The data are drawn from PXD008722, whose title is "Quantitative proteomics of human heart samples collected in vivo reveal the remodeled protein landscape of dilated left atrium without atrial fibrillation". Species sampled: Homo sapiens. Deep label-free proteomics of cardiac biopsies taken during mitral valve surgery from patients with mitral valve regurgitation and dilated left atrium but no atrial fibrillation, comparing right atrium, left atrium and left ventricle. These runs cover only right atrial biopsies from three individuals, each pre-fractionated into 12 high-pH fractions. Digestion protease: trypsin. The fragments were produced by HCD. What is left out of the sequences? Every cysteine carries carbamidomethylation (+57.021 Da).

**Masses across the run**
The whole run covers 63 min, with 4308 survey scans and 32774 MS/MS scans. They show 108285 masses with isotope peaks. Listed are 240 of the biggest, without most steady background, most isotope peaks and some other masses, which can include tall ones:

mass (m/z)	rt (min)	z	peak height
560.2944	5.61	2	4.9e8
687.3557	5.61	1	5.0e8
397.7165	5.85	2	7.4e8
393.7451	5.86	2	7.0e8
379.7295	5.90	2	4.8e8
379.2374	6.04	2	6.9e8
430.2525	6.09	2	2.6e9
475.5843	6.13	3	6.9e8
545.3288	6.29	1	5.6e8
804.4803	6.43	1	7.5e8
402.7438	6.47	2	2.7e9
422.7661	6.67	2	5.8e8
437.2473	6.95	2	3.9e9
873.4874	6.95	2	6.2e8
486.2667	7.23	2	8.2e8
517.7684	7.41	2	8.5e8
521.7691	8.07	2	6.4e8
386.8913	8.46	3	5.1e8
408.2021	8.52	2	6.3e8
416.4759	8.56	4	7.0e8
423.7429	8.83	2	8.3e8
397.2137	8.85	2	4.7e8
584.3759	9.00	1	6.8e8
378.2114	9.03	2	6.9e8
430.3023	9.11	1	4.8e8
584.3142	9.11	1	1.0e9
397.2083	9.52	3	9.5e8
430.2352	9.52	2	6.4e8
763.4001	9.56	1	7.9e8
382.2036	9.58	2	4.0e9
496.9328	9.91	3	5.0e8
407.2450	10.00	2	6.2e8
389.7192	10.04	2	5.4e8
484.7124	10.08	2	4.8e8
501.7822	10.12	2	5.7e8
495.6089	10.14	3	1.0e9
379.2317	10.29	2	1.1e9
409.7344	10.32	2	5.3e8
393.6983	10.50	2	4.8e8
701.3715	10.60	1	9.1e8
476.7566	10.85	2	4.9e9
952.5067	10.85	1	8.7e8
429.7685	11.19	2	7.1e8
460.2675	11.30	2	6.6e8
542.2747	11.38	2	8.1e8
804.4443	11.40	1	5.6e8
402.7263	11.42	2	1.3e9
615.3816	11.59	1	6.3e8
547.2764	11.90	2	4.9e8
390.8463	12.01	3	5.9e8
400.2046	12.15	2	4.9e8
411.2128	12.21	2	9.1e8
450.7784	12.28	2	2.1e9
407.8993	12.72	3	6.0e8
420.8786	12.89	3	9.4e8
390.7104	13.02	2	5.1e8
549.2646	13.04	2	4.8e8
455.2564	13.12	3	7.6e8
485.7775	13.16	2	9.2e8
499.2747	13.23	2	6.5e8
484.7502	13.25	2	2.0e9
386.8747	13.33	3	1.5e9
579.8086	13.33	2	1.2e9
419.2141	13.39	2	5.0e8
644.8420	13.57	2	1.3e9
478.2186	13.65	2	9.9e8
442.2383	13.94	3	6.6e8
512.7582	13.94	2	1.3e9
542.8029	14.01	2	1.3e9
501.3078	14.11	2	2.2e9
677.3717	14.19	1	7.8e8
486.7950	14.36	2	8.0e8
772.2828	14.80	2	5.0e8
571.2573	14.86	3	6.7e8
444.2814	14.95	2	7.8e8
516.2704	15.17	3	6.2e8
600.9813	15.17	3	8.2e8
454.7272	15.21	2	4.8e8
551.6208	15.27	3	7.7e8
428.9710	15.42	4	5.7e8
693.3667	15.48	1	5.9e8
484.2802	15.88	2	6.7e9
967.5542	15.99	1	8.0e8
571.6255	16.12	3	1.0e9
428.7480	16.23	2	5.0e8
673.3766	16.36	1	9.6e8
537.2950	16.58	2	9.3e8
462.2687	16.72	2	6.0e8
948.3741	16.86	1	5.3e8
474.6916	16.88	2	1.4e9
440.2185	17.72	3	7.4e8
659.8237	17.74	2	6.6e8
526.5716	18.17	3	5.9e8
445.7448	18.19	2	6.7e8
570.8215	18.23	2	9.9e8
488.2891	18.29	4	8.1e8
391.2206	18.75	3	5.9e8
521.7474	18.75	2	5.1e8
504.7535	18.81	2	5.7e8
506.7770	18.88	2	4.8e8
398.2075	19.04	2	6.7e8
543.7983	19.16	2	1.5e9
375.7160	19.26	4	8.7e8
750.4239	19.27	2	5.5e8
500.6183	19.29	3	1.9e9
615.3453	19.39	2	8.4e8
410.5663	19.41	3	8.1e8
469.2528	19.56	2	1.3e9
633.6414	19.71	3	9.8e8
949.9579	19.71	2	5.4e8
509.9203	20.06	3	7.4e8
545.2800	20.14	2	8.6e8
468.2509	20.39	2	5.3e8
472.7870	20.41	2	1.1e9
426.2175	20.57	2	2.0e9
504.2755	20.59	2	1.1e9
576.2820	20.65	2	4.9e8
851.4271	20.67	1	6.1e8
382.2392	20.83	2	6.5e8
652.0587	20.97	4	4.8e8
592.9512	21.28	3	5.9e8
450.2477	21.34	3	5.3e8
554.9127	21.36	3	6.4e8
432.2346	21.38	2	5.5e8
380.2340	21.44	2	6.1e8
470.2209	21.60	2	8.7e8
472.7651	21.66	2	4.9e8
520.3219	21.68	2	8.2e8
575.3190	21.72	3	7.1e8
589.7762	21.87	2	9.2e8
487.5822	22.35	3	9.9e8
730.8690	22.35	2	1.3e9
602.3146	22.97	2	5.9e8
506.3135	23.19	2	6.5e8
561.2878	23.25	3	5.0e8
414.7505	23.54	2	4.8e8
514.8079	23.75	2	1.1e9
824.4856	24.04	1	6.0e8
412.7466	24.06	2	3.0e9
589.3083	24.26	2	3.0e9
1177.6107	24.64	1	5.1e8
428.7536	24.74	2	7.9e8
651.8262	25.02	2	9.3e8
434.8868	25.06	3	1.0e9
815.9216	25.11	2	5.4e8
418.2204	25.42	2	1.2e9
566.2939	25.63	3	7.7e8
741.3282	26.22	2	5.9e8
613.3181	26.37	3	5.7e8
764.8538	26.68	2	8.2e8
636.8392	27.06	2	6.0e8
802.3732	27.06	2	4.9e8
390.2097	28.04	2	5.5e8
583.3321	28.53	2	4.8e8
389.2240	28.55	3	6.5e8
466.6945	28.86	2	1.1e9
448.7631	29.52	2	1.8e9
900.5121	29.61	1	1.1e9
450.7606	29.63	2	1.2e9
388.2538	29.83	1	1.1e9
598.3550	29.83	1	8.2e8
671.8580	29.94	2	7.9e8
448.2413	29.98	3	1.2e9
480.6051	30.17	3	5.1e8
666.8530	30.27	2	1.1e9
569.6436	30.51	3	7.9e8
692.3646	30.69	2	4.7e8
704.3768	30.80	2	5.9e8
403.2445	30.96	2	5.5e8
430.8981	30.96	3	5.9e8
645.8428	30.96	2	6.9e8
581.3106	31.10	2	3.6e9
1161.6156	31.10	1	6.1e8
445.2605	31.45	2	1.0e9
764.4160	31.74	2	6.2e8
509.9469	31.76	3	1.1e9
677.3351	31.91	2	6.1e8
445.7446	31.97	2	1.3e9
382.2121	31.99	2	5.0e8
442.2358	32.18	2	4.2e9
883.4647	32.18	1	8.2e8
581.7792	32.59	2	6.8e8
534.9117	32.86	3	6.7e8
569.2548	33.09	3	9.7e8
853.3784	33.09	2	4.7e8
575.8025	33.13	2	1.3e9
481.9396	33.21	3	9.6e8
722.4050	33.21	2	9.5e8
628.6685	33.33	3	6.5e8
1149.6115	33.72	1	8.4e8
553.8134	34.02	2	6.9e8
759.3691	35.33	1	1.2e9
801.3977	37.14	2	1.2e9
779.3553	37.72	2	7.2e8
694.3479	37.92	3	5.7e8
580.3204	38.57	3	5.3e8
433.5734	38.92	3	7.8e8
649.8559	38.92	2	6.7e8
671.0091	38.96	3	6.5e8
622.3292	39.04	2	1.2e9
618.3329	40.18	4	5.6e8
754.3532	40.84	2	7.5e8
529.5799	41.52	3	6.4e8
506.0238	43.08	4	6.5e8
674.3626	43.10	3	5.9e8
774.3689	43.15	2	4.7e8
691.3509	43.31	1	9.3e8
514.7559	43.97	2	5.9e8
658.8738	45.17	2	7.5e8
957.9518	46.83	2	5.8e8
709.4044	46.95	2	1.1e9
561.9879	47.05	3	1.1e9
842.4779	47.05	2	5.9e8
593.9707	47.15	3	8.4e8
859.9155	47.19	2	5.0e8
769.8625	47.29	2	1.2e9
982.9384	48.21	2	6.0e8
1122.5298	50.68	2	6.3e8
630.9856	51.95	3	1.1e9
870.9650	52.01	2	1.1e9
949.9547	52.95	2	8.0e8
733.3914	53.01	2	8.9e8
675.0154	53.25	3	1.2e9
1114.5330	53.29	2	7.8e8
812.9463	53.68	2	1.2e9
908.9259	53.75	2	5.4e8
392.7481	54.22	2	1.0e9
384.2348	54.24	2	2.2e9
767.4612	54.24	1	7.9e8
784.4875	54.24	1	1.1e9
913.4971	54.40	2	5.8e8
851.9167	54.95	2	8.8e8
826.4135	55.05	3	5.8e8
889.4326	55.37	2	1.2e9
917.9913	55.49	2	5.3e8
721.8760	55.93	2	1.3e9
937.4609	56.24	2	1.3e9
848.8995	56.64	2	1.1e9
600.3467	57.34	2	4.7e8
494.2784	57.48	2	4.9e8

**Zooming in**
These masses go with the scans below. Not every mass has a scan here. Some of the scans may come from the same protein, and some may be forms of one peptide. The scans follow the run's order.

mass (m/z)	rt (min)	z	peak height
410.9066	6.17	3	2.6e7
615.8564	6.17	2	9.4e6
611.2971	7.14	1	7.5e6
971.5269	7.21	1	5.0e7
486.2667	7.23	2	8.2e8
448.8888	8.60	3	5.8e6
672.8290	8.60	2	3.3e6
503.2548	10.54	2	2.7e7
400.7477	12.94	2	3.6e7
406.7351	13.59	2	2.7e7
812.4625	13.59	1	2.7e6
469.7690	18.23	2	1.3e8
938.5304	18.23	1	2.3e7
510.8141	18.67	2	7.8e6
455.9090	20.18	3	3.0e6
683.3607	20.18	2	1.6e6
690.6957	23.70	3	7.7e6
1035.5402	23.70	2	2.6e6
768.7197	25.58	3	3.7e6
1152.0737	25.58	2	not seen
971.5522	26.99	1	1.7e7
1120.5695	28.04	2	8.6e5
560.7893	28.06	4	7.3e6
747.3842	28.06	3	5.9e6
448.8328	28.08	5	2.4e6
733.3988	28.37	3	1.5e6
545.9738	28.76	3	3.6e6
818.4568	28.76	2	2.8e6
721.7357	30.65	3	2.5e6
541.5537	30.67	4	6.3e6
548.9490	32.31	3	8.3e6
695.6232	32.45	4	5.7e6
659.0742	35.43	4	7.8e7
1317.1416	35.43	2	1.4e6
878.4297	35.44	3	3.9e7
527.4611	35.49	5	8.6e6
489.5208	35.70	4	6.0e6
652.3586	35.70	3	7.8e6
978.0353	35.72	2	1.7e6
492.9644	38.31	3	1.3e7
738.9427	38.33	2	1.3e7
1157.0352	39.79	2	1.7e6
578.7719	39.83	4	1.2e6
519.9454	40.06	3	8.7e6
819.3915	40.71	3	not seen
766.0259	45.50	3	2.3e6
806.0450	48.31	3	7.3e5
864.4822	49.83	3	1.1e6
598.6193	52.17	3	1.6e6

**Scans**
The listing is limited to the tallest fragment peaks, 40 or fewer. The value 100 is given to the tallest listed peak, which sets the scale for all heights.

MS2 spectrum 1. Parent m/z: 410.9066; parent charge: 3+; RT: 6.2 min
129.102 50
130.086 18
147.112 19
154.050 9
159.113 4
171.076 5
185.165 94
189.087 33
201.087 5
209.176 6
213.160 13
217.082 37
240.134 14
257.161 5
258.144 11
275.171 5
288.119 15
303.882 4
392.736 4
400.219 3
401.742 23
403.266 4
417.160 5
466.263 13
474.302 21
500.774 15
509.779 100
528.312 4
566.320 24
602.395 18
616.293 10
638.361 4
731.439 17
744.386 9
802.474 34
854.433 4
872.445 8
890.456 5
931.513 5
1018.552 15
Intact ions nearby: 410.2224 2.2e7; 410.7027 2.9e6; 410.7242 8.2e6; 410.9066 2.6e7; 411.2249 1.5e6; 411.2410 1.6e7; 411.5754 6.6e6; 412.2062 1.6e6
Matched peaks: 147.112 -> y1, 275.171 -> y2, 403.266 -> y3, 474.302 -> y4, 602.395 -> y5, 731.439 -> y6, 802.474 -> y7, 401.742 -> y7++, 931.513 -> y8, 466.263 -> y8++, 1018.552 -> y9, 509.779 -> y9++, 566.320 -> y10++, 213.160 -> b2, 129.102 -> y1-H2O, 130.086 -> y1-NH3, 257.161 -> y2-H2O, 258.144 -> y2-NH3, 392.736 -> y7-H2O++, 500.774 -> y9-H2O++, 185.165 -> a2, 189.087 -> internal-SE-CO, 201.087 -> internal-EA, 217.082 -> internal-SE, 288.119 -> internal-SEA, 400.219 -> internal-AEKA, 417.160 -> internal-SEAE
Best hit: VISEAEKAKQK (99%)
From: 3-hydroxyisobutyryl-CoA hydrolase, mitochondrial (HIBCH, Q6NVY1)

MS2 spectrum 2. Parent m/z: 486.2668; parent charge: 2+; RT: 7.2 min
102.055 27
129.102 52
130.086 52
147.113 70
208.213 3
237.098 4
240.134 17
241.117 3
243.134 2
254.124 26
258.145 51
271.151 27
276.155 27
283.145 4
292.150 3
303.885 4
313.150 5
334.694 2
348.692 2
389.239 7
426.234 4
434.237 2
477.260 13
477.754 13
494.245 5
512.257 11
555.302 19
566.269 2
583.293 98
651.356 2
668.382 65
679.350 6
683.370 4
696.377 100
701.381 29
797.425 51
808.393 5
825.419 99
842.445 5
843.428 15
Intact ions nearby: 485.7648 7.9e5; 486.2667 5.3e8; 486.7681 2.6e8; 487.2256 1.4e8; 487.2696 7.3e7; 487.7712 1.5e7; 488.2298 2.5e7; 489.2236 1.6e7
Matched peaks: 147.113 -> y1, 276.155 -> y2, 389.239 -> y3, 701.381 -> y7, 271.151 -> b2, 512.257 -> b5, 583.293 -> b6, 292.150 -> b6++, 696.377 -> b7, 348.692 -> b7++, 825.419 -> b8, 129.102 -> y1-H2O, 130.086 -> y1-NH3, 258.145 -> y2-H2O, 683.370 -> y7-H2O, 254.124 -> b2-NH3, 494.245 -> b5-H2O, 566.269 -> b6-NH3, 283.145 -> b6-H2O++, 679.350 -> b7-NH3, 808.393 -> b8-NH3, 555.302 -> a6, 668.382 -> a7, 797.425 -> a8, 477.260 -> prec-H2O++, 477.754 -> prec-NH3++, 243.134 -> internal-LE, 313.150 -> internal-PGSA, 426.234 -> internal-PGSAL, 102.055 -> imm. E
Best hit: NRPGSALEK (99%)
From: Cytochrome b-c1 complex subunit 1, mitochondrial (UQCRC1, P31930)

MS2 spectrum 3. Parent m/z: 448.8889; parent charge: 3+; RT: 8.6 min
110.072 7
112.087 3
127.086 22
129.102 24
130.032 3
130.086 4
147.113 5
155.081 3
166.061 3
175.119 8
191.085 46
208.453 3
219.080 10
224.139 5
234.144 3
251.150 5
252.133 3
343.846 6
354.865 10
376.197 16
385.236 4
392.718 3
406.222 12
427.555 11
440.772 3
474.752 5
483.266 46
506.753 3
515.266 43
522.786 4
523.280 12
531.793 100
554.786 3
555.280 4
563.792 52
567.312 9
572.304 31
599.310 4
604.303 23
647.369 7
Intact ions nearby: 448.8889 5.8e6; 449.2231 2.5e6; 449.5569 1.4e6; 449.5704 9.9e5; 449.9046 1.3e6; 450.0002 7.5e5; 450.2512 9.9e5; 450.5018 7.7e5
Matched peaks: 175.119 -> y1, 515.266 -> y9++, 343.846 -> y9+++, 563.792 -> y10++, 376.197 -> y10+++, 599.310 -> y11++, 219.080 -> b2, 483.266 -> y4-CH4SO, 506.753 -> y9-NH3++, 531.793 -> y10-CH4SO++, 554.786 -> y10-H2O++, 555.280 -> y10-NH3++, 567.312 -> y11-CH4SO++, 155.081 -> b2-CH4SO, 252.133 -> b3-CH4SO, 191.085 -> a2, 427.555 -> prec-CH4SO+++, 112.087 -> imm. R-NH3
Best hit: M(ox)APPASRAPQM(ox)R (90%)
From: Coiled-coil-helix-coiled-coil-helix domain-containing protein 2 (CHCHD2, Q9Y6H1) (or a close relative)

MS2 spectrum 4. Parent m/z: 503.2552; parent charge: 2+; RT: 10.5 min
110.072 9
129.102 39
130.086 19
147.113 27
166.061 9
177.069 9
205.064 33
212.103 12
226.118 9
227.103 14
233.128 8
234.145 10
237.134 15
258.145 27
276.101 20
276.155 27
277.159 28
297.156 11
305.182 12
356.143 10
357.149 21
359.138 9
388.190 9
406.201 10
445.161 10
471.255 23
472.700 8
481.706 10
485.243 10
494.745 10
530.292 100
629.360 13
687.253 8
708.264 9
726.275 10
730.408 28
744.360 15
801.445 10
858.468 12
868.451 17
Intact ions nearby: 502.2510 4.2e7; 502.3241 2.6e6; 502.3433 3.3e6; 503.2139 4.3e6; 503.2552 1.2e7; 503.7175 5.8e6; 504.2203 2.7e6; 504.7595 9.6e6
Matched peaks: 147.113 -> y1, 234.145 -> y2, 305.182 -> y3, 530.292 -> y5, 629.360 -> y6, 730.408 -> y7, 801.445 -> y8, 858.468 -> y9, 205.064 -> b2, 276.101 -> b3, 129.102 -> y1-H2O, 130.086 -> y1-NH3, 212.103 -> b3-CH4SO, 359.138 -> b4-H2O, 177.069 -> a2, 471.255 -> prec-CH4SO++, 494.745 -> prec-NH3++, 226.118 -> internal-PQ, 297.156 -> internal-PQA
Best hit: M(ox)GATVPQASK (99%)
From: Nascent polypeptide-associated complex subunit alpha, muscle-specific form (NACA, E9PAV3)

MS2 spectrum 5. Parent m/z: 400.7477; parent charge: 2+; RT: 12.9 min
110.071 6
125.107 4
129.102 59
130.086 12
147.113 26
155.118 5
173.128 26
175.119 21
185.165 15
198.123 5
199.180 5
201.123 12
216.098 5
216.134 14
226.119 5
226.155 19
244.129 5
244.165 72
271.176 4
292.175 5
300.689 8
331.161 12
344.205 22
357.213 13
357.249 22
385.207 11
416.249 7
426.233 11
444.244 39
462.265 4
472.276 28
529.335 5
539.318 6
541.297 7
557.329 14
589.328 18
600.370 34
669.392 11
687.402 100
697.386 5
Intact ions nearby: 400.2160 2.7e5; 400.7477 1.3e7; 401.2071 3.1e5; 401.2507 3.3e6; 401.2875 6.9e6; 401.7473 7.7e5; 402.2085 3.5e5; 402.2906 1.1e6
Matched peaks: 147.113 -> y1, 244.165 -> y2, 357.249 -> y3, 472.276 -> y4, 600.370 -> y5, 300.689 -> y5++, 687.402 -> y6, 344.205 -> y6++, 201.123 -> b2, 444.244 -> b4, 557.329 -> b5, 129.102 -> y1-H2O, 130.086 -> y1-NH3, 226.155 -> y2-H2O, 292.175 -> y5-NH3++, 669.392 -> y6-H2O, 426.233 -> b4-H2O, 539.318 -> b5-H2O, 173.128 -> a2, 416.249 -> a4, 529.335 -> a5, 198.123 -> internal-SK-H2O, 216.134 -> internal-SK, 244.129 -> internal-KD, 331.161 -> internal-SKD, 357.213 -> internal-KDL
Best hit: LSKDLPK (99%)
From: Cytochrome b-c1 complex subunit 1, mitochondrial (UQCRC1, P31930)

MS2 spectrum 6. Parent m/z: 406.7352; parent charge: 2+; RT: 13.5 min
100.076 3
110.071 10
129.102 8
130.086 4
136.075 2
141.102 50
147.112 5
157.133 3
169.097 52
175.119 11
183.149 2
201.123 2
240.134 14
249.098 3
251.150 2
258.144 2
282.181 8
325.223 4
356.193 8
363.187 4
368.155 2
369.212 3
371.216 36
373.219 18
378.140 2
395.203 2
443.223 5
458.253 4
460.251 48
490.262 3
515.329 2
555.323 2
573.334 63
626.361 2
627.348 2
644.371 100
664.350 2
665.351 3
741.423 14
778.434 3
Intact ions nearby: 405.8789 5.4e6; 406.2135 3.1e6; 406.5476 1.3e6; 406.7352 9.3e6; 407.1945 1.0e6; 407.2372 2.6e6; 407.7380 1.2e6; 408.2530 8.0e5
Matched peaks: 175.119 -> y1, 373.219 -> y3, 460.251 -> y4, 573.334 -> y5, 644.371 -> y6, 741.423 -> y7, 371.216 -> y7++, 169.097 -> b2, 240.134 -> b3, 356.193 -> y3-NH3, 443.223 -> y4-NH3, 555.323 -> y5-H2O, 626.361 -> y6-H2O, 627.348 -> y6-NH3, 141.102 -> a2, 201.123 -> internal-LS, 282.181 -> internal-PAL, 369.212 -> internal-PALS
Best hit: APALSPTR (90%)

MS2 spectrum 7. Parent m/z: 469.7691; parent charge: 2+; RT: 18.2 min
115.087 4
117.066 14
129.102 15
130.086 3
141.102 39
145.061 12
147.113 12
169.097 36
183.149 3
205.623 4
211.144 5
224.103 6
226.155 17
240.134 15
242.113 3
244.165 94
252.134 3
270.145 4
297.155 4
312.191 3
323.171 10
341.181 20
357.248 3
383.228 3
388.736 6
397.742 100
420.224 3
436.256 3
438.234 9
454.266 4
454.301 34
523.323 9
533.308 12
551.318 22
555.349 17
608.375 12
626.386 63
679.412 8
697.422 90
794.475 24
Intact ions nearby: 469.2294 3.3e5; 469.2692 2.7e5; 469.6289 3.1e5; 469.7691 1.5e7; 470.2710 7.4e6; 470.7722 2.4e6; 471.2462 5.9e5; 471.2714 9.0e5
Matched peaks: 147.113 -> y1, 244.165 -> y2, 357.248 -> y3, 454.301 -> y4, 555.349 -> y5, 626.386 -> y6, 697.422 -> y7, 794.475 -> y8, 397.742 -> y8++, 145.061 -> b2, 242.113 -> b3, 129.102 -> y1-H2O, 130.086 -> y1-NH3, 226.155 -> y2-H2O, 608.375 -> y6-H2O, 679.412 -> y7-H2O, 388.736 -> y8-H2O++, 224.103 -> b3-H2O, 117.066 -> a2, 141.102 -> internal-PA-CO, 169.097 -> internal-PA, 183.149 -> internal-PL-CO, 211.144 -> internal-PL, 240.134 -> internal-PAA, 252.134 -> internal-ATP-H2O, 270.145 -> internal-ATP, 312.191 -> internal-TPL, 341.181 -> internal-PAAT, 383.228 -> internal-ATPL, 438.234 -> internal-PAATP, 551.318 -> internal-PAATPL
Best hit: GSPAATPLPK (99%)
From: Nascent polypeptide-associated complex subunit alpha, muscle-specific form (NACA, E9PAV3)

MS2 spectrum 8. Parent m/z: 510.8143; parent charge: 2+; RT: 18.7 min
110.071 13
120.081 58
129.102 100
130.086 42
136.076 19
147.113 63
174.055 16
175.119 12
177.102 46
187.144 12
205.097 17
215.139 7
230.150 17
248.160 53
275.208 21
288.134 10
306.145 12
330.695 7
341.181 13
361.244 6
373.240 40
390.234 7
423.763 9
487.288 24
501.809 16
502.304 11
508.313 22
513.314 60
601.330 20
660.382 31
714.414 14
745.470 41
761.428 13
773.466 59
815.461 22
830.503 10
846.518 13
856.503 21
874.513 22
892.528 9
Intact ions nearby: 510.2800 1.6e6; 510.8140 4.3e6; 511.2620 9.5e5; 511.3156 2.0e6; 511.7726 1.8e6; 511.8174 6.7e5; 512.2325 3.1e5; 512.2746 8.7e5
Matched peaks: 147.113 -> y1, 248.160 -> y2, 361.244 -> y3, 508.313 -> y4, 513.314 -> b4, 660.382 -> b5, 330.695 -> b5++, 773.466 -> b6, 874.513 -> b7, 129.102 -> y1-H2O, 130.086 -> y1-NH3, 230.150 -> y2-H2O, 856.503 -> b7-H2O, 745.470 -> a6, 846.518 -> a7, 501.809 -> prec-H2O++, 502.304 -> prec-NH3++, 187.144 -> internal-LT-CO, 215.139 -> internal-LT, 120.081 -> imm. F
Best hit: RKIDFLTK (98%)
From: Prefoldin subunit 5 (PFDN5, Q99471)

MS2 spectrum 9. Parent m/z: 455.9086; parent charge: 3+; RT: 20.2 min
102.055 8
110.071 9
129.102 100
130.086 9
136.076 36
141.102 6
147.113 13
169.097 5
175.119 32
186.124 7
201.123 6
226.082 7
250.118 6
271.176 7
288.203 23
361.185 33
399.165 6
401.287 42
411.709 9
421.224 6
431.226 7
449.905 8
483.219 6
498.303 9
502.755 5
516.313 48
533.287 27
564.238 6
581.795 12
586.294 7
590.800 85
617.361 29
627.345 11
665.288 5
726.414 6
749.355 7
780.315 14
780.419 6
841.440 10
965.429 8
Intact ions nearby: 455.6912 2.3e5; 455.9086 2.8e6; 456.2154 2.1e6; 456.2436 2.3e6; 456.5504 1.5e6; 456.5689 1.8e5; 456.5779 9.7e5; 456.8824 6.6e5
Matched peaks: 175.119 -> y1, 288.203 -> y2, 401.287 -> y3, 516.313 -> y4, 617.361 -> y5, 780.419 -> y6, 533.287 -> y8++, 590.800 -> y9++, 186.124 -> b2, 586.294 -> b5, 749.355 -> b6, 965.429 -> b8, 483.219 -> b8++, 271.176 -> y2-NH3, 498.303 -> y4-H2O, 581.795 -> y9-H2O++, 169.097 -> b2-NH3, 449.905 -> prec-H2O+++, 564.238 -> internal-DREY, 102.055 -> imm. E, 136.076 -> imm. Y
Best hit: GKDREYTDIIR (99%)
From: Ubiquitin-conjugating enzyme E2 R1 (CDC34, P49427)

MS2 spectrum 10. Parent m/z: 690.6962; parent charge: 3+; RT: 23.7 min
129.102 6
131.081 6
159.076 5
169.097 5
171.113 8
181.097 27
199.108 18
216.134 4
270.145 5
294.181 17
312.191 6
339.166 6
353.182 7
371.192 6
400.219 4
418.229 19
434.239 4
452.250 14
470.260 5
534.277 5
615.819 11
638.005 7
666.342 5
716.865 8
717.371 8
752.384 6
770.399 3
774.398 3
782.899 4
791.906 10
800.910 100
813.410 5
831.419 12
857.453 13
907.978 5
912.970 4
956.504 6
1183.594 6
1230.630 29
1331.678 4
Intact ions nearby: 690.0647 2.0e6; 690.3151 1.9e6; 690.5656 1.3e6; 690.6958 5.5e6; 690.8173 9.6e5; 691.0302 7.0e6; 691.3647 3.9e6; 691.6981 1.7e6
Matched peaks: 418.229 -> y4, 717.371 -> y7, 774.398 -> y8, 831.419 -> y9, 1230.630 -> y13, 615.819 -> y13++, 1331.678 -> y14, 666.342 -> y14++, 716.865 -> y15++, 752.384 -> y16++, 800.910 -> y17++, 857.453 -> y18++, 907.978 -> y19++, 956.504 -> y20++, 638.005 -> y20+++, 159.076 -> b2, 470.260 -> b5, 129.102 -> y1-H2O, 216.134 -> y2-H2O, 400.219 -> y4-H2O, 813.410 -> y9-H2O, 791.906 -> y17-H2O++, 339.166 -> b4-H2O, 452.250 -> b5-H2O, 131.081 -> a2, 169.097 -> internal-PA, 171.113 -> internal-TP-CO, 181.097 -> internal-TP-H2O, 199.108 -> internal-TP, 270.145 -> internal-PAT, 294.181 -> internal-PTL-H2O, 312.191 -> internal-PTL, 371.192 -> internal-PATT
Best hit: GTPTLPATTPSSKGGPTTPSSK (99%)
From: Nascent polypeptide-associated complex subunit alpha, muscle-specific form (NACA, E9PAV3)

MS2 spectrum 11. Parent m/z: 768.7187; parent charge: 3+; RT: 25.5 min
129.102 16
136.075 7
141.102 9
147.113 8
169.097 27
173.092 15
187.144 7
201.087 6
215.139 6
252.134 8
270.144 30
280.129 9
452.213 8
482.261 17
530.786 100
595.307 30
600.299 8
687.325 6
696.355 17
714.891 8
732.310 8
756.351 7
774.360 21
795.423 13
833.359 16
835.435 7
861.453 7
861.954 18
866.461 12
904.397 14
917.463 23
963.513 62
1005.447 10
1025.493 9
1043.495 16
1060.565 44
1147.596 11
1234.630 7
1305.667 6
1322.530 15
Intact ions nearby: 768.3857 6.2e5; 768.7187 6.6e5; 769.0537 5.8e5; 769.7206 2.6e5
Matched peaks: 147.113 -> y1, 595.307 -> y5, 696.355 -> y6, 795.423 -> y7, 866.461 -> y8, 963.513 -> y9, 482.261 -> y9++, 1060.565 -> y10, 530.786 -> y10++, 1147.596 -> y11, 1234.630 -> y12, 1305.667 -> y13, 917.463 -> y18++, 201.087 -> b2, 129.102 -> y1-H2O, 280.129 -> b3-H2O, 452.213 -> b5-H2O, 173.092 -> a2, 270.144 -> a3, 141.102 -> internal-AP-CO, 169.097 -> internal-AP, 600.299 -> internal-PSSKEA, 136.075 -> imm. Y
Best hit: EAPATPSSKEASSPPAVTPSTYK via the M+1 peak (99%)
From: Nascent polypeptide-associated complex subunit alpha, muscle-specific form (NACA, E9PAV3)

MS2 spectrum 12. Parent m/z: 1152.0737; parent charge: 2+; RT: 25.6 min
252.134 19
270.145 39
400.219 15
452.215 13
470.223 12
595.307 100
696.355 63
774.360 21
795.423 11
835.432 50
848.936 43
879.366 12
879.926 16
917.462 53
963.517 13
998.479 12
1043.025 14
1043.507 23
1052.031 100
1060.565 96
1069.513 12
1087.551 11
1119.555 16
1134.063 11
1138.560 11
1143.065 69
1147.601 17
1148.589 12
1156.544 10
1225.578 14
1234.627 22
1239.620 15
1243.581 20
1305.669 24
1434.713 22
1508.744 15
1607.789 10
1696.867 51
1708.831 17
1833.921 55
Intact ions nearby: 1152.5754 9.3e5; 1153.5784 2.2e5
Matched peaks: 595.307 -> y5, 696.355 -> y6, 795.423 -> y7, 963.517 -> y9, 1060.565 -> y10, 1147.601 -> y11, 1234.627 -> y12, 1305.669 -> y13, 1434.713 -> y14, 1833.921 -> y18, 917.462 -> y18++, 1052.031 -> y21++, 1087.551 -> y22++, 470.223 -> b5, 998.479 -> b10, 1069.513 -> b11, 1156.544 -> b12, 1243.581 -> b13, 1607.789 -> b17, 1708.831 -> b18, 1043.025 -> y21-H2O++, 452.215 -> b5-H2O, 1225.578 -> b13-H2O, 270.145 -> a3, 1143.065 -> prec-H2O++, 400.219 -> internal-PSSK
Best hit: EAPATPSSKEASSPPAVTPSTYK (99%)
From: Nascent polypeptide-associated complex subunit alpha, muscle-specific form (NACA, E9PAV3)

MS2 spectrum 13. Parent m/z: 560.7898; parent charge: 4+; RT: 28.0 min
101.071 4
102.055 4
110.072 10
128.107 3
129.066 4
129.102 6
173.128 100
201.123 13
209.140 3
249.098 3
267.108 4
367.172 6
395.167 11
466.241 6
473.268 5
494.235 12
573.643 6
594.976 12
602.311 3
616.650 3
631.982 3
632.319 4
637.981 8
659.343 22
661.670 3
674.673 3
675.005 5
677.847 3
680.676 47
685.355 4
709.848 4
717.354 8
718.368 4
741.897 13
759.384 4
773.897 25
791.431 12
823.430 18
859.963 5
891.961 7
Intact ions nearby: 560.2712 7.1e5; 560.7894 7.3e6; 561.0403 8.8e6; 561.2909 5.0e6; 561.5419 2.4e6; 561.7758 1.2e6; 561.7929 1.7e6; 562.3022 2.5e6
Matched peaks: 473.268 -> y7++, 602.311 -> y9++, 717.354 -> y11++, 773.897 -> y12++, 823.430 -> y13++, 891.961 -> y14++, 594.976 -> y14+++, 661.670 -> y16+++, 680.676 -> y17+++, 718.368 -> y18+++, 201.123 -> b2, 129.102 -> y1-H2O, 685.355 -> y11-CH4SO++, 741.897 -> y12-CH4SO++, 791.431 -> y13-CH4SO++, 859.963 -> y14-CH4SO++, 173.128 -> a2, 101.071 -> internal-GA-CO, 129.066 -> internal-GA, 249.098 -> internal-EH-H2O, 267.108 -> internal-EH, 395.167 -> internal-GAEH, 102.055 -> imm. E, 110.072 -> imm. H
Best hit: SLGAEHVITEEELRRPEM(ox)K (99%)
From: Enoyl-[acyl-carrier-protein] reductase, mitochondrial (MECR, Q9BV79)

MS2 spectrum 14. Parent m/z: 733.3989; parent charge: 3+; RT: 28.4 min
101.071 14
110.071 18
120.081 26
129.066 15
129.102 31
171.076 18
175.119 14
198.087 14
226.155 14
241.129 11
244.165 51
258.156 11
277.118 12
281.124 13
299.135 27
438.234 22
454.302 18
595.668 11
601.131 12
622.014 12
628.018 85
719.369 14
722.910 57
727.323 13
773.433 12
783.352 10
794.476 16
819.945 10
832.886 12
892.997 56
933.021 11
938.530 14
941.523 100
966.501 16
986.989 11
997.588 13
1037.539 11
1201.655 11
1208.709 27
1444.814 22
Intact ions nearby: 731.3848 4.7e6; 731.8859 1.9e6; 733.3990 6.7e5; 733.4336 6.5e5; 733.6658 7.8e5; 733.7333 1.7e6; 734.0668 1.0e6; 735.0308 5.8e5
Relative to scan 7, the neutral mass is about 1259.65 Da heavier. The peaks in common include scan 7's y2, y4 and y8.
Matched peaks: 244.165 -> y2, 454.302 -> y4, 794.476 -> y8, 938.530 -> y10, 1444.814 -> y15, 722.910 -> y15++, 773.433 -> y16++, 892.997 -> y19++, 941.523 -> y20++, 129.066 -> b2, 129.102 -> y1-H2O, 226.155 -> y2-H2O, 198.087 -> b3-H2O, 299.135 -> b4-H2O, 101.071 -> a2, 438.234 -> internal-PPAAT
Best hit: GASTPPAATPPSPKGSPAATPLPK (90%)
From: Nascent polypeptide-associated complex subunit alpha, muscle-specific form (NACA, E9PAV3)

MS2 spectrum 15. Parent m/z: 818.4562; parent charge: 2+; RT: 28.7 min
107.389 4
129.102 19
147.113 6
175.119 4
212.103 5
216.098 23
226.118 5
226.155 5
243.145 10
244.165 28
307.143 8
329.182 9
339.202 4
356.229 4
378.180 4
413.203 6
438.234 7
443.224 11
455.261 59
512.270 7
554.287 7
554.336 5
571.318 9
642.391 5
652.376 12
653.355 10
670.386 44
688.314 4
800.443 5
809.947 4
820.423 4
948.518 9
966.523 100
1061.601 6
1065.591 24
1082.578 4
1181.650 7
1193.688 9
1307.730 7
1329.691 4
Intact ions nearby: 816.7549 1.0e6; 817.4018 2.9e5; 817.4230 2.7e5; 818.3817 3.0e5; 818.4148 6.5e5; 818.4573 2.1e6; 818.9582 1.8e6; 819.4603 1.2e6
Matched peaks: 147.113 -> y1, 244.165 -> y2, 455.261 -> y4, 966.523 -> y9, 1065.591 -> y10, 1193.688 -> y11, 1307.730 -> y12, 216.098 -> b2, 329.182 -> b3, 443.224 -> b4, 571.318 -> b5, 670.386 -> b6, 1082.578 -> b10, 1181.650 -> b11, 129.102 -> y1-H2O, 226.155 -> y2-H2O, 438.234 -> y4-NH3, 948.518 -> y9-H2O, 554.287 -> b5-NH3, 652.376 -> b6-H2O, 653.355 -> b6-NH3, 642.391 -> a6, 809.947 -> prec-NH3++, 212.103 -> internal-PN, 243.145 -> internal-NK, 356.229 -> internal-LNK, 413.203 -> internal-VPSE, 512.270 -> internal-PSEVV
Best hit: TNLNKVPSEVVPNPK (99%)
From: Nascent polypeptide-associated complex subunit alpha, muscle-specific form (NACA, E9PAV3)

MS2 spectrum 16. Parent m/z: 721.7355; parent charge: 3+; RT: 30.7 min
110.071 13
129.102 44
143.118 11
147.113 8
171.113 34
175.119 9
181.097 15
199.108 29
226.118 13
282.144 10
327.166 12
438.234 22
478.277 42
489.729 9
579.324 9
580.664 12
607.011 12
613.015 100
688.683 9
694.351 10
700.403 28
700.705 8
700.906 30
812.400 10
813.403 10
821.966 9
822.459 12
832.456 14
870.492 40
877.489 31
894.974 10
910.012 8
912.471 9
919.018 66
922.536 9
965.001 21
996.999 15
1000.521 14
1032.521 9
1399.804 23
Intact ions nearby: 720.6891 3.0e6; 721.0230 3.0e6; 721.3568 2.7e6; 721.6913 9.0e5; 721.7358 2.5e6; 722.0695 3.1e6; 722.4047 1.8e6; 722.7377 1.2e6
Matched peaks: 147.113 -> y1, 478.277 -> y4, 579.324 -> y5, 877.489 -> y9, 1399.804 -> y14, 700.403 -> y14++, 821.966 -> y17++, 870.492 -> y18++, 919.018 -> y19++, 226.118 -> b3, 327.166 -> b4, 129.102 -> y1-H2O, 910.012 -> y19-H2O++, 282.144 -> internal-PPS, 438.234 -> internal-PPAAT, 110.071 -> imm. H, 700.906 -> y14++ 13C
Best hit: GAPTPPAATPPSLKGGLATPPHK (90%)
From: Nascent polypeptide-associated complex subunit alpha, muscle-specific form (NACA, E9PAV3)

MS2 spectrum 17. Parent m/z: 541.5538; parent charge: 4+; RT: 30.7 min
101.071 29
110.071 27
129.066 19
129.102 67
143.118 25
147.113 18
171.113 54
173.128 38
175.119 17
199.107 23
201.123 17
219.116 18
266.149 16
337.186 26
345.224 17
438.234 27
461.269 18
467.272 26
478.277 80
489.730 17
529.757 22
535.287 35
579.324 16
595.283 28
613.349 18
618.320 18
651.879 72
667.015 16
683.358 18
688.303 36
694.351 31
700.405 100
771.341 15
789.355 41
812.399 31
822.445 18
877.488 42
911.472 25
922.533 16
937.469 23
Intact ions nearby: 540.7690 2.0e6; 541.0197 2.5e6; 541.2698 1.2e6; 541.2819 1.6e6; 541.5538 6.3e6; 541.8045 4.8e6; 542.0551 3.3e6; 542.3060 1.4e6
The same neutral mass as scan 16, at another charge and at about the same time. Recurring here: that scan's y1, y4, y5, y9 and y14++.
Matched peaks: 147.113 -> y1, 478.277 -> y4, 579.324 -> y5, 877.488 -> y9, 651.879 -> y13++, 700.405 -> y14++, 467.272 -> y14+++, 129.066 -> b2, 129.102 -> y1-H2O, 101.071 -> a2, 266.149 -> internal-PPA, 337.186 -> internal-PPAA, 438.234 -> internal-PPAAT, 535.287 -> internal-PTPPAA, 110.071 -> imm. H
Best hit: GAPTPPAATPPSLKGGLATPPHK (90%)
From: Nascent polypeptide-associated complex subunit alpha, muscle-specific form (NACA, E9PAV3)
Likely co-fragmented peptide: MRPSTDTITVM(ox)VENSHGLR, 4+, precursor 540.77. Ions: 175.119 -> y1, 345.224 -> y3, 683.358 -> y6, 688.303 -> b6, 789.355 -> b7, 812.399 -> y7, 911.472 -> y8

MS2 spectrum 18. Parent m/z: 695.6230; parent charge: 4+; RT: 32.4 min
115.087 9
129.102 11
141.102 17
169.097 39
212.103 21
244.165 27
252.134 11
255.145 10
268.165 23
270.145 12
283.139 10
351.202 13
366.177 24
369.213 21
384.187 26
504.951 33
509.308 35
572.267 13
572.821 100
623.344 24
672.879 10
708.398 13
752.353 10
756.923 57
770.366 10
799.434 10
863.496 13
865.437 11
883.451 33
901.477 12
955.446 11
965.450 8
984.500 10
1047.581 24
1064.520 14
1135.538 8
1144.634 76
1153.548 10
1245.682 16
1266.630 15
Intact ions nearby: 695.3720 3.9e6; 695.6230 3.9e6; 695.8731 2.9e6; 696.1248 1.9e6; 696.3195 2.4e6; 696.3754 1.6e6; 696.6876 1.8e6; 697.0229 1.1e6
Matched peaks: 244.165 -> y2, 509.308 -> y5, 863.496 -> y8, 1047.581 -> y10, 1144.634 -> y11, 572.821 -> y11++, 1245.682 -> y12, 623.344 -> y12++, 672.879 -> y13++, 708.398 -> y14++, 756.923 -> y15++, 504.951 -> y15+++, 212.103 -> b3, 283.139 -> b4, 384.187 -> b5, 955.446 -> b11, 1153.548 -> b13, 1266.630 -> b14, 129.102 -> y1-H2O, 366.177 -> b5-H2O, 1135.538 -> b13-H2O, 255.145 -> a4, 141.102 -> internal-PA-CO, 169.097 -> internal-PA, 252.134 -> internal-PAT-H2O, 268.165 -> internal-PAV, 270.145 -> internal-PAT, 369.213 -> internal-PAVT, 572.267 -> internal-PSSKGD
Best hit: GGPATPSSKGDPTLPAVTPPSPKEPPAPK via the M+1 peak (99%)
From: Nascent polypeptide-associated complex subunit alpha, muscle-specific form (NACA, E9PAV3)

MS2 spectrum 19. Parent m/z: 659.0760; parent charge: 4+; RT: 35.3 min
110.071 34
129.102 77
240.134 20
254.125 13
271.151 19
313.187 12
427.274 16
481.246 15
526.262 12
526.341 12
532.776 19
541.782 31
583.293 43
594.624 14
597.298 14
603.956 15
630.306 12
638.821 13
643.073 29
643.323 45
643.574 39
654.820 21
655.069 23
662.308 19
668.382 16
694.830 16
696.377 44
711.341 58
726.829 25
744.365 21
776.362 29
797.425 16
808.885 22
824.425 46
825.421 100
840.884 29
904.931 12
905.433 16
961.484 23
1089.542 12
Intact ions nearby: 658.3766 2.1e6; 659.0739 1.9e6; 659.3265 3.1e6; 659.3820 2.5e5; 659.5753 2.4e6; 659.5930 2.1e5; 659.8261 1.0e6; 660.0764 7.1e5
Relative to scan 2, the neutral mass is about 1661.76 Da heavier. Recurring here: scan 2's b2, b6, b7 and b8.
Matched peaks: 526.262 -> y4, 597.298 -> y5, 711.341 -> y6, 824.425 -> y7, 961.484 -> y8, 481.246 -> y8++, 1089.542 -> y10, 662.308 -> y12++, 726.829 -> y13++, 776.362 -> y14++, 840.884 -> y15++, 904.931 -> y16++, 271.151 -> b2, 583.293 -> b6, 696.377 -> b7, 825.421 -> b8, 541.782 -> b10++, 905.433 -> b17++, 603.956 -> b17+++, 630.306 -> y12-CH4SO++, 694.830 -> y13-CH4SO++, 744.365 -> y14-CH4SO++, 808.885 -> y15-CH4SO++, 254.125 -> b2-NH3, 532.776 -> b10-H2O++, 668.382 -> a7, 797.425 -> a8, 643.073 -> prec-CH4SO++++, 654.820 -> prec-NH3++++, 110.071 -> imm. H, 643.323 -> prec-CH4SO++++ 13C, 643.574 -> prec-CH4SO++++ 13C2, 655.069 -> prec-NH3++++ 13C
Best hit: NRPGSALEKEVESM(ox)GAHLNAYSTR (99%)
From: Cytochrome b-c1 complex subunit 1, mitochondrial (UQCRC1, P31930)

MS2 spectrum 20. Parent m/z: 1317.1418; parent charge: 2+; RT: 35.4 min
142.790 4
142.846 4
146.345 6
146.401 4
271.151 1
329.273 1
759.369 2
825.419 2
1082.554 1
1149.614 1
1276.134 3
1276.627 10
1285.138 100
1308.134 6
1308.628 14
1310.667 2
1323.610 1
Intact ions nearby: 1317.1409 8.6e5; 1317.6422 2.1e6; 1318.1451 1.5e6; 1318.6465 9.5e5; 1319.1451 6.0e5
Matched peaks: 1323.610 -> y12, 271.151 -> b2, 825.419 -> b8, 1082.554 -> b10, 1310.667 -> b12, 1285.138 -> prec-CH4SO++, 1308.134 -> prec-H2O++, 1308.628 -> prec-NH3++
Best hit: NRPGSALEKEVESM(ox)GAHLNAYSTR (60%)
From: Cytochrome b-c1 complex subunit 1, mitochondrial (UQCRC1, P31930), if the peptide is right

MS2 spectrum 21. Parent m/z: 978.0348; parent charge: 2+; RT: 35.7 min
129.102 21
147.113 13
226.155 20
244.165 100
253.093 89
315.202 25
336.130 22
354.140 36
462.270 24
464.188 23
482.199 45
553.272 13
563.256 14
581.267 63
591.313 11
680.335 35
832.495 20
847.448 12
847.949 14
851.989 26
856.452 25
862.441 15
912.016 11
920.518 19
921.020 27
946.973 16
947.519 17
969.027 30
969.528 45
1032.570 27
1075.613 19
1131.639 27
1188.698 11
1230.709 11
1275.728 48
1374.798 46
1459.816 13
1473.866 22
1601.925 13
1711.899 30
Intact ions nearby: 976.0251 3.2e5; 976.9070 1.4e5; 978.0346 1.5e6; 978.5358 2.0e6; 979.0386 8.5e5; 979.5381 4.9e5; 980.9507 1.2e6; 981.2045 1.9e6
Matched peaks: 147.113 -> y1, 244.165 -> y2, 315.202 -> y3, 462.270 -> y4, 591.313 -> y5, 832.495 -> y7, 947.519 -> y8, 1075.613 -> y9, 1188.698 -> y10, 1275.728 -> y11, 1374.798 -> y12, 1473.866 -> y13, 1601.925 -> y14, 851.989 -> y15++, 920.518 -> y16++, 253.093 -> b2, 354.140 -> b3, 482.199 -> b4, 581.267 -> b5, 680.335 -> b6, 1711.899 -> b15, 856.452 -> b15++, 129.102 -> y1-H2O, 226.155 -> y2-H2O, 336.130 -> b3-H2O, 464.188 -> b4-H2O, 563.256 -> b5-H2O, 862.441 -> b8-H2O, 847.448 -> b15-H2O++, 553.272 -> a5, 969.027 -> prec-H2O++, 969.528 -> prec-NH3++, 847.949 -> b15-H2O++ 13C, 921.020 -> y16++ 13C
Best hit: DHTQVVSLKDKLEFAPK (99%)
From: Small integral membrane protein 12 (SMIM12, Q96EX1)

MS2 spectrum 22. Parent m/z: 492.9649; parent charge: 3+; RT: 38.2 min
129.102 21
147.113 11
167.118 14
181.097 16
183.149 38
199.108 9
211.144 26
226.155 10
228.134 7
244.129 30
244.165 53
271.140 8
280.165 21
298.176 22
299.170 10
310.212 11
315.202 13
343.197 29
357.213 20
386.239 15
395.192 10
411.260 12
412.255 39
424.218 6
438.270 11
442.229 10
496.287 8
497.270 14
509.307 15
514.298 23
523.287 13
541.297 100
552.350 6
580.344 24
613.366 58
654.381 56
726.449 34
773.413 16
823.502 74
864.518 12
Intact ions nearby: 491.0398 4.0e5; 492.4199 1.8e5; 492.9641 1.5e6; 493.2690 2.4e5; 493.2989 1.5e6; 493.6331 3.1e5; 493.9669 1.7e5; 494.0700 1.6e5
Matched peaks: 147.113 -> y1, 244.165 -> y2, 315.202 -> y3, 386.239 -> y4, 514.298 -> y5, 613.366 -> y6, 726.449 -> y7, 823.502 -> y8, 412.255 -> y8++, 244.129 -> b2, 442.229 -> b4, 541.297 -> b5, 654.381 -> b6, 864.518 -> b8, 129.102 -> y1-H2O, 226.155 -> y2-H2O, 298.176 -> y3-NH3, 497.270 -> y5-NH3, 424.218 -> b4-H2O, 523.287 -> b5-H2O, 181.097 -> internal-PT-H2O, 183.149 -> internal-LP-CO, 199.108 -> internal-PT, 211.144 -> internal-LP, 228.134 -> internal-VQ, 271.140 -> internal-QAA, 299.170 -> internal-VQA, 310.212 -> internal-VLP, 411.260 -> internal-PTVL, 438.270 -> internal-PLVQ, 509.307 -> internal-PLVQA, 580.344 -> internal-PLVQAA
Best hit: KDPTVLPLVQAAPK (99%)
From: Nascent polypeptide-associated complex subunit alpha, muscle-specific form (NACA, E9PAV3)

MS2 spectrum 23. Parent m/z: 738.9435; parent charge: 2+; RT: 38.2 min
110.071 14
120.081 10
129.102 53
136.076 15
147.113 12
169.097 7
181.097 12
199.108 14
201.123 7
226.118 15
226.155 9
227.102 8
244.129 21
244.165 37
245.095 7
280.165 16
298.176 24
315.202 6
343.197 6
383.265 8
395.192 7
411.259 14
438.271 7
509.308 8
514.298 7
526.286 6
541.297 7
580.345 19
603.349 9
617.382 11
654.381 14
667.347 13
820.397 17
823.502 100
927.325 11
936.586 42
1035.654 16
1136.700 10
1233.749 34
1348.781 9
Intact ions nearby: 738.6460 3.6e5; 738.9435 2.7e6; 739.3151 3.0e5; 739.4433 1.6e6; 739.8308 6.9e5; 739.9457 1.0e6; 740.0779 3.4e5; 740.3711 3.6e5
The same neutral mass as scan 22, in a different charge state and at about the same time. Shared peaks include that scan's b2, b5, b6, y1, y2, y3, y5 and y8.
Matched peaks: 147.113 -> y1, 244.165 -> y2, 315.202 -> y3, 514.298 -> y5, 823.502 -> y8, 936.586 -> y9, 1035.654 -> y10, 1136.700 -> y11, 1233.749 -> y12, 617.382 -> y12++, 1348.781 -> y13, 244.129 -> b2, 541.297 -> b5, 654.381 -> b6, 129.102 -> y1-H2O, 226.155 -> y2-H2O, 298.176 -> y3-NH3, 226.118 -> b2-H2O, 227.102 -> b2-NH3, 169.097 -> internal-AP, 181.097 -> internal-PT-H2O, 199.108 -> internal-PT, 201.123 -> internal-TV, 411.259 -> internal-PTVL, 438.271 -> internal-PLVQ, 509.308 -> internal-PLVQA, 580.345 -> internal-PLVQAA
Best hit: KDPTVLPLVQAAPK (99%)
From: Nascent polypeptide-associated complex subunit alpha, muscle-specific form (NACA, E9PAV3)

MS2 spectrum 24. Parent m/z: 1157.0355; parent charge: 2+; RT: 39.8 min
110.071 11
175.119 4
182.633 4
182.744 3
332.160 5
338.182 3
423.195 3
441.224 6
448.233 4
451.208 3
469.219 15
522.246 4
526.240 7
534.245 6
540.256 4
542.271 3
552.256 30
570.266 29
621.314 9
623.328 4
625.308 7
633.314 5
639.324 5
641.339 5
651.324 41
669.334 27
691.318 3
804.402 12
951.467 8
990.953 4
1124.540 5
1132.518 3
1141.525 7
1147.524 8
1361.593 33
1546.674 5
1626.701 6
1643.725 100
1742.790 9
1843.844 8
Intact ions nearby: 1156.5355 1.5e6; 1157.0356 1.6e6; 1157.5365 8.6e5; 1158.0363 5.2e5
Matched peaks: 175.119 -> y1, 1546.674 -> y13, 1643.725 -> y14, 1742.790 -> y15, 423.195 -> b4, 570.266 -> b5, 669.334 -> b6, 1626.701 -> y14-NH3, 552.256 -> b5-H2O, 651.324 -> b6-H2O, 542.271 -> a5, 641.339 -> a6, 1147.524 -> prec-H2O++, 441.224 -> internal-GHFV, 110.071 -> imm. H
Best hit: VEGHFVPEFKESDAM(ox)FAAER via the M+1 peak (60%)

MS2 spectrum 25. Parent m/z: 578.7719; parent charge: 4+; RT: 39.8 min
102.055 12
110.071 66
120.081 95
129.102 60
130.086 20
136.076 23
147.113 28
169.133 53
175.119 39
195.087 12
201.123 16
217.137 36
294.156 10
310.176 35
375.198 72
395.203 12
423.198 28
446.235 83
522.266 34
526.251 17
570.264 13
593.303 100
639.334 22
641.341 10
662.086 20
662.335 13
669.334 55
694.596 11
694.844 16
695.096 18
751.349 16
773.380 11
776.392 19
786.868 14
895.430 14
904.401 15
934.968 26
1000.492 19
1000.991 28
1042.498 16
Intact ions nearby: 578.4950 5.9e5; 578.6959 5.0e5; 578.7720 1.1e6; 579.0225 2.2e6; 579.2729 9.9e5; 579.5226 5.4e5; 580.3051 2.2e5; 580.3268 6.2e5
Matched peaks: 175.119 -> y1, 375.198 -> y3, 446.235 -> y4, 593.303 -> y5, 423.198 -> b4, 522.266 -> b5, 669.334 -> b6, 895.430 -> b8, 1042.498 -> b9, 751.349 -> b13++, 786.868 -> b14++, 201.123 -> a2, 395.203 -> a4, 641.341 -> a6, 195.087 -> internal-GH, 294.156 -> internal-GHV, 102.055 -> imm. E, 110.071 -> imm. H, 120.081 -> imm. F
Best hit: VEGHVFPEFKESDAM(ox)FAAER (99%)
From: Hepatocyte growth factor-regulated tyrosine kinase substrate (HGS, O14964)

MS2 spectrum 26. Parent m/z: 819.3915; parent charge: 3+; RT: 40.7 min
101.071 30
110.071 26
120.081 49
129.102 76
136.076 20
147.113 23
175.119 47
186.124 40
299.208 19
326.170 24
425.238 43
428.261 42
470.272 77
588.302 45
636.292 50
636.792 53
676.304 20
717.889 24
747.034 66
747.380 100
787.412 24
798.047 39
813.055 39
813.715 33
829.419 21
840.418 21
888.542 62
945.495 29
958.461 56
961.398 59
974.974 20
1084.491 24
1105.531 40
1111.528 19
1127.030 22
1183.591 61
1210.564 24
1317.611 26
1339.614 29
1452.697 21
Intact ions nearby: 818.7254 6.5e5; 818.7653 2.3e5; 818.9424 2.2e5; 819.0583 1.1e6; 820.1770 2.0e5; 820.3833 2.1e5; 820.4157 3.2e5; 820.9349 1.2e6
Matched peaks: 175.119 -> y1, 1183.591 -> y10, 747.380 -> y13++, 840.418 -> y15++, 961.398 -> b8, 636.292 -> b11++, 676.304 -> b12-NH3++, 813.055 -> prec-NH3+++, 120.081 -> imm. F, 136.076 -> imm. Y, 636.792 -> b11++ 13C
Best hit: SESWERGEPGRPALYFCGSIR via the M+2 peak (60%)
From: 5-hydroxymethyl-dUMP N-hydrolase (DNPH1, O43598), if the peptide is right

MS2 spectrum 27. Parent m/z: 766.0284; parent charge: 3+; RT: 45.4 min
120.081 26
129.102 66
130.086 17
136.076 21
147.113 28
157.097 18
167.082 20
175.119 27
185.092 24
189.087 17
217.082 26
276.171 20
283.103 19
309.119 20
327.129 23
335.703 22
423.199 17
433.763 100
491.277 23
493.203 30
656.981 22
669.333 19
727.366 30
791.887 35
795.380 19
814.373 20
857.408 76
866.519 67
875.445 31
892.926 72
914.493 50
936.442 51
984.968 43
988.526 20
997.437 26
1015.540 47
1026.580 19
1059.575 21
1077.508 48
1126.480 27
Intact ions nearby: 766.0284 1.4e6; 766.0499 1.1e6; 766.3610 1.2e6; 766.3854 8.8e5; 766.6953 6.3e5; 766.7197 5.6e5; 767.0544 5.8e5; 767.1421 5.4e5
Relative to scan 25, this peptide measures about 16.00 Da lighter. Recurring here: scan 25's b4, b6 and y1.
Matched peaks: 175.119 -> y1, 795.380 -> y7, 997.437 -> y9, 1126.480 -> y10, 814.373 -> y14++, 423.199 -> b4, 669.333 -> b6, 120.081 -> imm. F
Best hit: VEGHVFPEFKESDAMFAAER (90%)
From: Hepatocyte growth factor-regulated tyrosine kinase substrate (HGS, O14964)

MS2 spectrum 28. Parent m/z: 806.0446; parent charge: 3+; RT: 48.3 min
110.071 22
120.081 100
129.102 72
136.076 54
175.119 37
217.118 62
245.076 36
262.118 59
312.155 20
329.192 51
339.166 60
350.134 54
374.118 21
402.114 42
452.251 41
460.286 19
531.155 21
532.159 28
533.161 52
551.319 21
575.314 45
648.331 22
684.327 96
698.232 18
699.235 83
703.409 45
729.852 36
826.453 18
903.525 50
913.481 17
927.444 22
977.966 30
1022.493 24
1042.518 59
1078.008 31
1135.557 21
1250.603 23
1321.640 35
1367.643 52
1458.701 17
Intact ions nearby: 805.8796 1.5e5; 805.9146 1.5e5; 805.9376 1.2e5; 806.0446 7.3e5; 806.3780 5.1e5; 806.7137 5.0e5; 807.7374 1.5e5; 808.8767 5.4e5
Matched peaks: none
Best hit: not identified

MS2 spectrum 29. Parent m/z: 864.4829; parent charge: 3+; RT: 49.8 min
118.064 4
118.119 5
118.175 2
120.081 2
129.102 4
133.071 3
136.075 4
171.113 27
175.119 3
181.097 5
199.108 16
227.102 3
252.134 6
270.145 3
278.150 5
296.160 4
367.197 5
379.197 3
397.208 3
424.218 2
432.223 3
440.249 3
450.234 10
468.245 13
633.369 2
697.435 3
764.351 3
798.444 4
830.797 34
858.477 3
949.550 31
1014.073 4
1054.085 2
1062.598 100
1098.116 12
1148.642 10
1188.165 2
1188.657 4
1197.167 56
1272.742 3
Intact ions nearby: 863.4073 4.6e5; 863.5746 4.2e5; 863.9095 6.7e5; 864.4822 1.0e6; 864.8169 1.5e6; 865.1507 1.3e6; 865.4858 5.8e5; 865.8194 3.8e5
Matched peaks: 175.119 -> y1, 697.435 -> y7, 949.550 -> y19++, 1014.073 -> y20++, 1062.598 -> y21++, 1098.116 -> y22++, 1148.642 -> y23++, 1197.167 -> y24++, 798.444 -> y24+++, 830.797 -> y25+++, 199.108 -> b2, 296.160 -> b3, 397.208 -> b4, 468.245 -> b5, 1272.742 -> y12-NH3, 1054.085 -> y21-NH3++, 1188.165 -> y24-H2O++, 1188.657 -> y24-NH3++, 181.097 -> b2-H2O, 278.150 -> b3-H2O, 379.197 -> b4-H2O, 450.234 -> b5-H2O, 171.113 -> a2, 440.249 -> a5, 858.477 -> prec-H2O+++, 227.102 -> internal-PE, 252.134 -> internal-PTA-H2O, 270.145 -> internal-PTA, 367.197 -> internal-PPTA
Best hit: TPPTAPEPAAAVQAPLPREPLALAGR (90%)
From: Proline-rich basic protein 1 (PROB1, E7EW31)

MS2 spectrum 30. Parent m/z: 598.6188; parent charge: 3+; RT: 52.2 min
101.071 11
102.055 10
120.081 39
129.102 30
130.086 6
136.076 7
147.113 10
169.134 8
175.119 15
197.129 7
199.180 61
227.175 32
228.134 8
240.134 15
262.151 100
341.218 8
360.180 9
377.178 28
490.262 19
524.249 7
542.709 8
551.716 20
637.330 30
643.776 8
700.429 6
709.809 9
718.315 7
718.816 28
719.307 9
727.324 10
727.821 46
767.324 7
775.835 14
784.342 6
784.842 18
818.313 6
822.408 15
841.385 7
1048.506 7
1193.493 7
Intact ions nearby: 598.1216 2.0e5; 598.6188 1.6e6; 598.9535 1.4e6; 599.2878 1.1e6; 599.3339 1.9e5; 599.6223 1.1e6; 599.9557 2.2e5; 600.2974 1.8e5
Matched peaks: none
Best hit: no reliable match

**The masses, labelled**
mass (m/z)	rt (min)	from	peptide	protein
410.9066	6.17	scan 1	VISEAEKAKQK	HIBCH
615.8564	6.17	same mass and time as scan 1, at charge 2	VISEAEKAKQK	HIBCH
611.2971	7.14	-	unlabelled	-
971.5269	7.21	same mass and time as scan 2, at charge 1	NRPGSALEK	UQCRC1
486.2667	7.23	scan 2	NRPGSALEK	UQCRC1
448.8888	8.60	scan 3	M(ox)APPASRAPQM(ox)R	CHCHD2 (or a close relative)
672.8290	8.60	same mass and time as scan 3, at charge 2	M(ox)APPASRAPQM(ox)R	CHCHD2 (or a close relative)
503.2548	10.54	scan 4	M(ox)GATVPQASK	NACA
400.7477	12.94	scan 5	LSKDLPK	UQCRC1
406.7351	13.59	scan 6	APALSPTR	-
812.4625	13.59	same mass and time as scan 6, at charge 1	APALSPTR	-
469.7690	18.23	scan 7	GSPAATPLPK	NACA
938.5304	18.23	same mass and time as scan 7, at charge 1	GSPAATPLPK	NACA
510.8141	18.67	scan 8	RKIDFLTK	PFDN5
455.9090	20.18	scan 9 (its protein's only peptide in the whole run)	GKDREYTDIIR	CDC34 (rests on one peptide)
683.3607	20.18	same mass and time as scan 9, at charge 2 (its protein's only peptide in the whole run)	GKDREYTDIIR	CDC34 (rests on one peptide)
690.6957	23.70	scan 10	GTPTLPATTPSSKGGPTTPSSK	NACA
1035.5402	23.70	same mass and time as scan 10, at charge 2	GTPTLPATTPSSKGGPTTPSSK	NACA
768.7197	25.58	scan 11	EAPATPSSKEASSPPAVTPSTYK via the M+1 peak	NACA
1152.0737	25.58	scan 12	EAPATPSSKEASSPPAVTPSTYK	NACA
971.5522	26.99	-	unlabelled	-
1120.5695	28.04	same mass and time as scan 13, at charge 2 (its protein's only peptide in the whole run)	SLGAEHVITEEELRRPEM(ox)K	MECR (rests on one peptide)
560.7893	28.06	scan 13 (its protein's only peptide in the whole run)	SLGAEHVITEEELRRPEM(ox)K	MECR (rests on one peptide)
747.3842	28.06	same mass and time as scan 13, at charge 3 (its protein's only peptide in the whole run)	SLGAEHVITEEELRRPEM(ox)K	MECR (rests on one peptide)
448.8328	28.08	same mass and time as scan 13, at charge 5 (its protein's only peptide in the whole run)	SLGAEHVITEEELRRPEM(ox)K	MECR (rests on one peptide)
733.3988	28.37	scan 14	GASTPPAATPPSPKGSPAATPLPK	NACA
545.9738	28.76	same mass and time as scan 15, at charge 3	TNLNKVPSEVVPNPK	NACA
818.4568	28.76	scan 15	TNLNKVPSEVVPNPK	NACA
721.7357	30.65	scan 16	GAPTPPAATPPSLKGGLATPPHK	NACA
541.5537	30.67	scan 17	GAPTPPAATPPSLKGGLATPPHK	NACA
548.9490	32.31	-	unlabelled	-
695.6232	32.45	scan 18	GGPATPSSKGDPTLPAVTPPSPKEPPAPK via the M+1 peak	NACA
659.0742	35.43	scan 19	NRPGSALEKEVESM(ox)GAHLNAYSTR	UQCRC1
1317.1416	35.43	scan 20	NRPGSALEKEVESM(ox)GAHLNAYSTR (uncertain)	UQCRC1, if the peptide is right
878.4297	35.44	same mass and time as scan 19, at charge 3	NRPGSALEKEVESM(ox)GAHLNAYSTR	UQCRC1
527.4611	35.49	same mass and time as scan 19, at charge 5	NRPGSALEKEVESM(ox)GAHLNAYSTR	UQCRC1
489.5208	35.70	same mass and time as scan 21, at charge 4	DHTQVVSLKDKLEFAPK	SMIM12
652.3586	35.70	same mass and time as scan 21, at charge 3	DHTQVVSLKDKLEFAPK	SMIM12
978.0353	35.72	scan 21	DHTQVVSLKDKLEFAPK	SMIM12
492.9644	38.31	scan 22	KDPTVLPLVQAAPK	NACA
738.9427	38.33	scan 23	KDPTVLPLVQAAPK	NACA
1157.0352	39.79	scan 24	VEGHFVPEFKESDAM(ox)FAAER via the M+1 peak (uncertain)	-
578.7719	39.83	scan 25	VEGHVFPEFKESDAM(ox)FAAER	HGS
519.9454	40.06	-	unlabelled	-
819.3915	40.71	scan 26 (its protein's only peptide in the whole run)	SESWERGEPGRPALYFCGSIR via the M+2 peak (uncertain)	DNPH1, if the peptide is right (rests on one peptide)
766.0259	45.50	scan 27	VEGHVFPEFKESDAMFAAER	HGS
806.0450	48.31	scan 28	unlabelled	-
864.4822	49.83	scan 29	TPPTAPEPAAAVQAPLPREPLALAGR	PROB1
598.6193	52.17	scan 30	unlabelled	-

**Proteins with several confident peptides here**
- Scans 2, 5 and 19: 3 peptides of Cytochrome b-c1 complex subunit 1, mitochondrial (UQCRC1, P31930). These scans cover residues 103-126 and 136-142 of its 480 residues. Scan 20 may belong here too.
- Scans 4, 7, 10, 11, 12, 14, 15, 16, 17, 18, 22 and 23: 9 peptides of Nascent polypeptide-associated complex subunit alpha, muscle-specific form (NACA, E9PAV3). These scans cover residues 186-200, 555-568, 1031-1054, 1262-1284, 1345-1366, 1454-1482, 1569-1591 and 1661-1670 of its 2078 residues.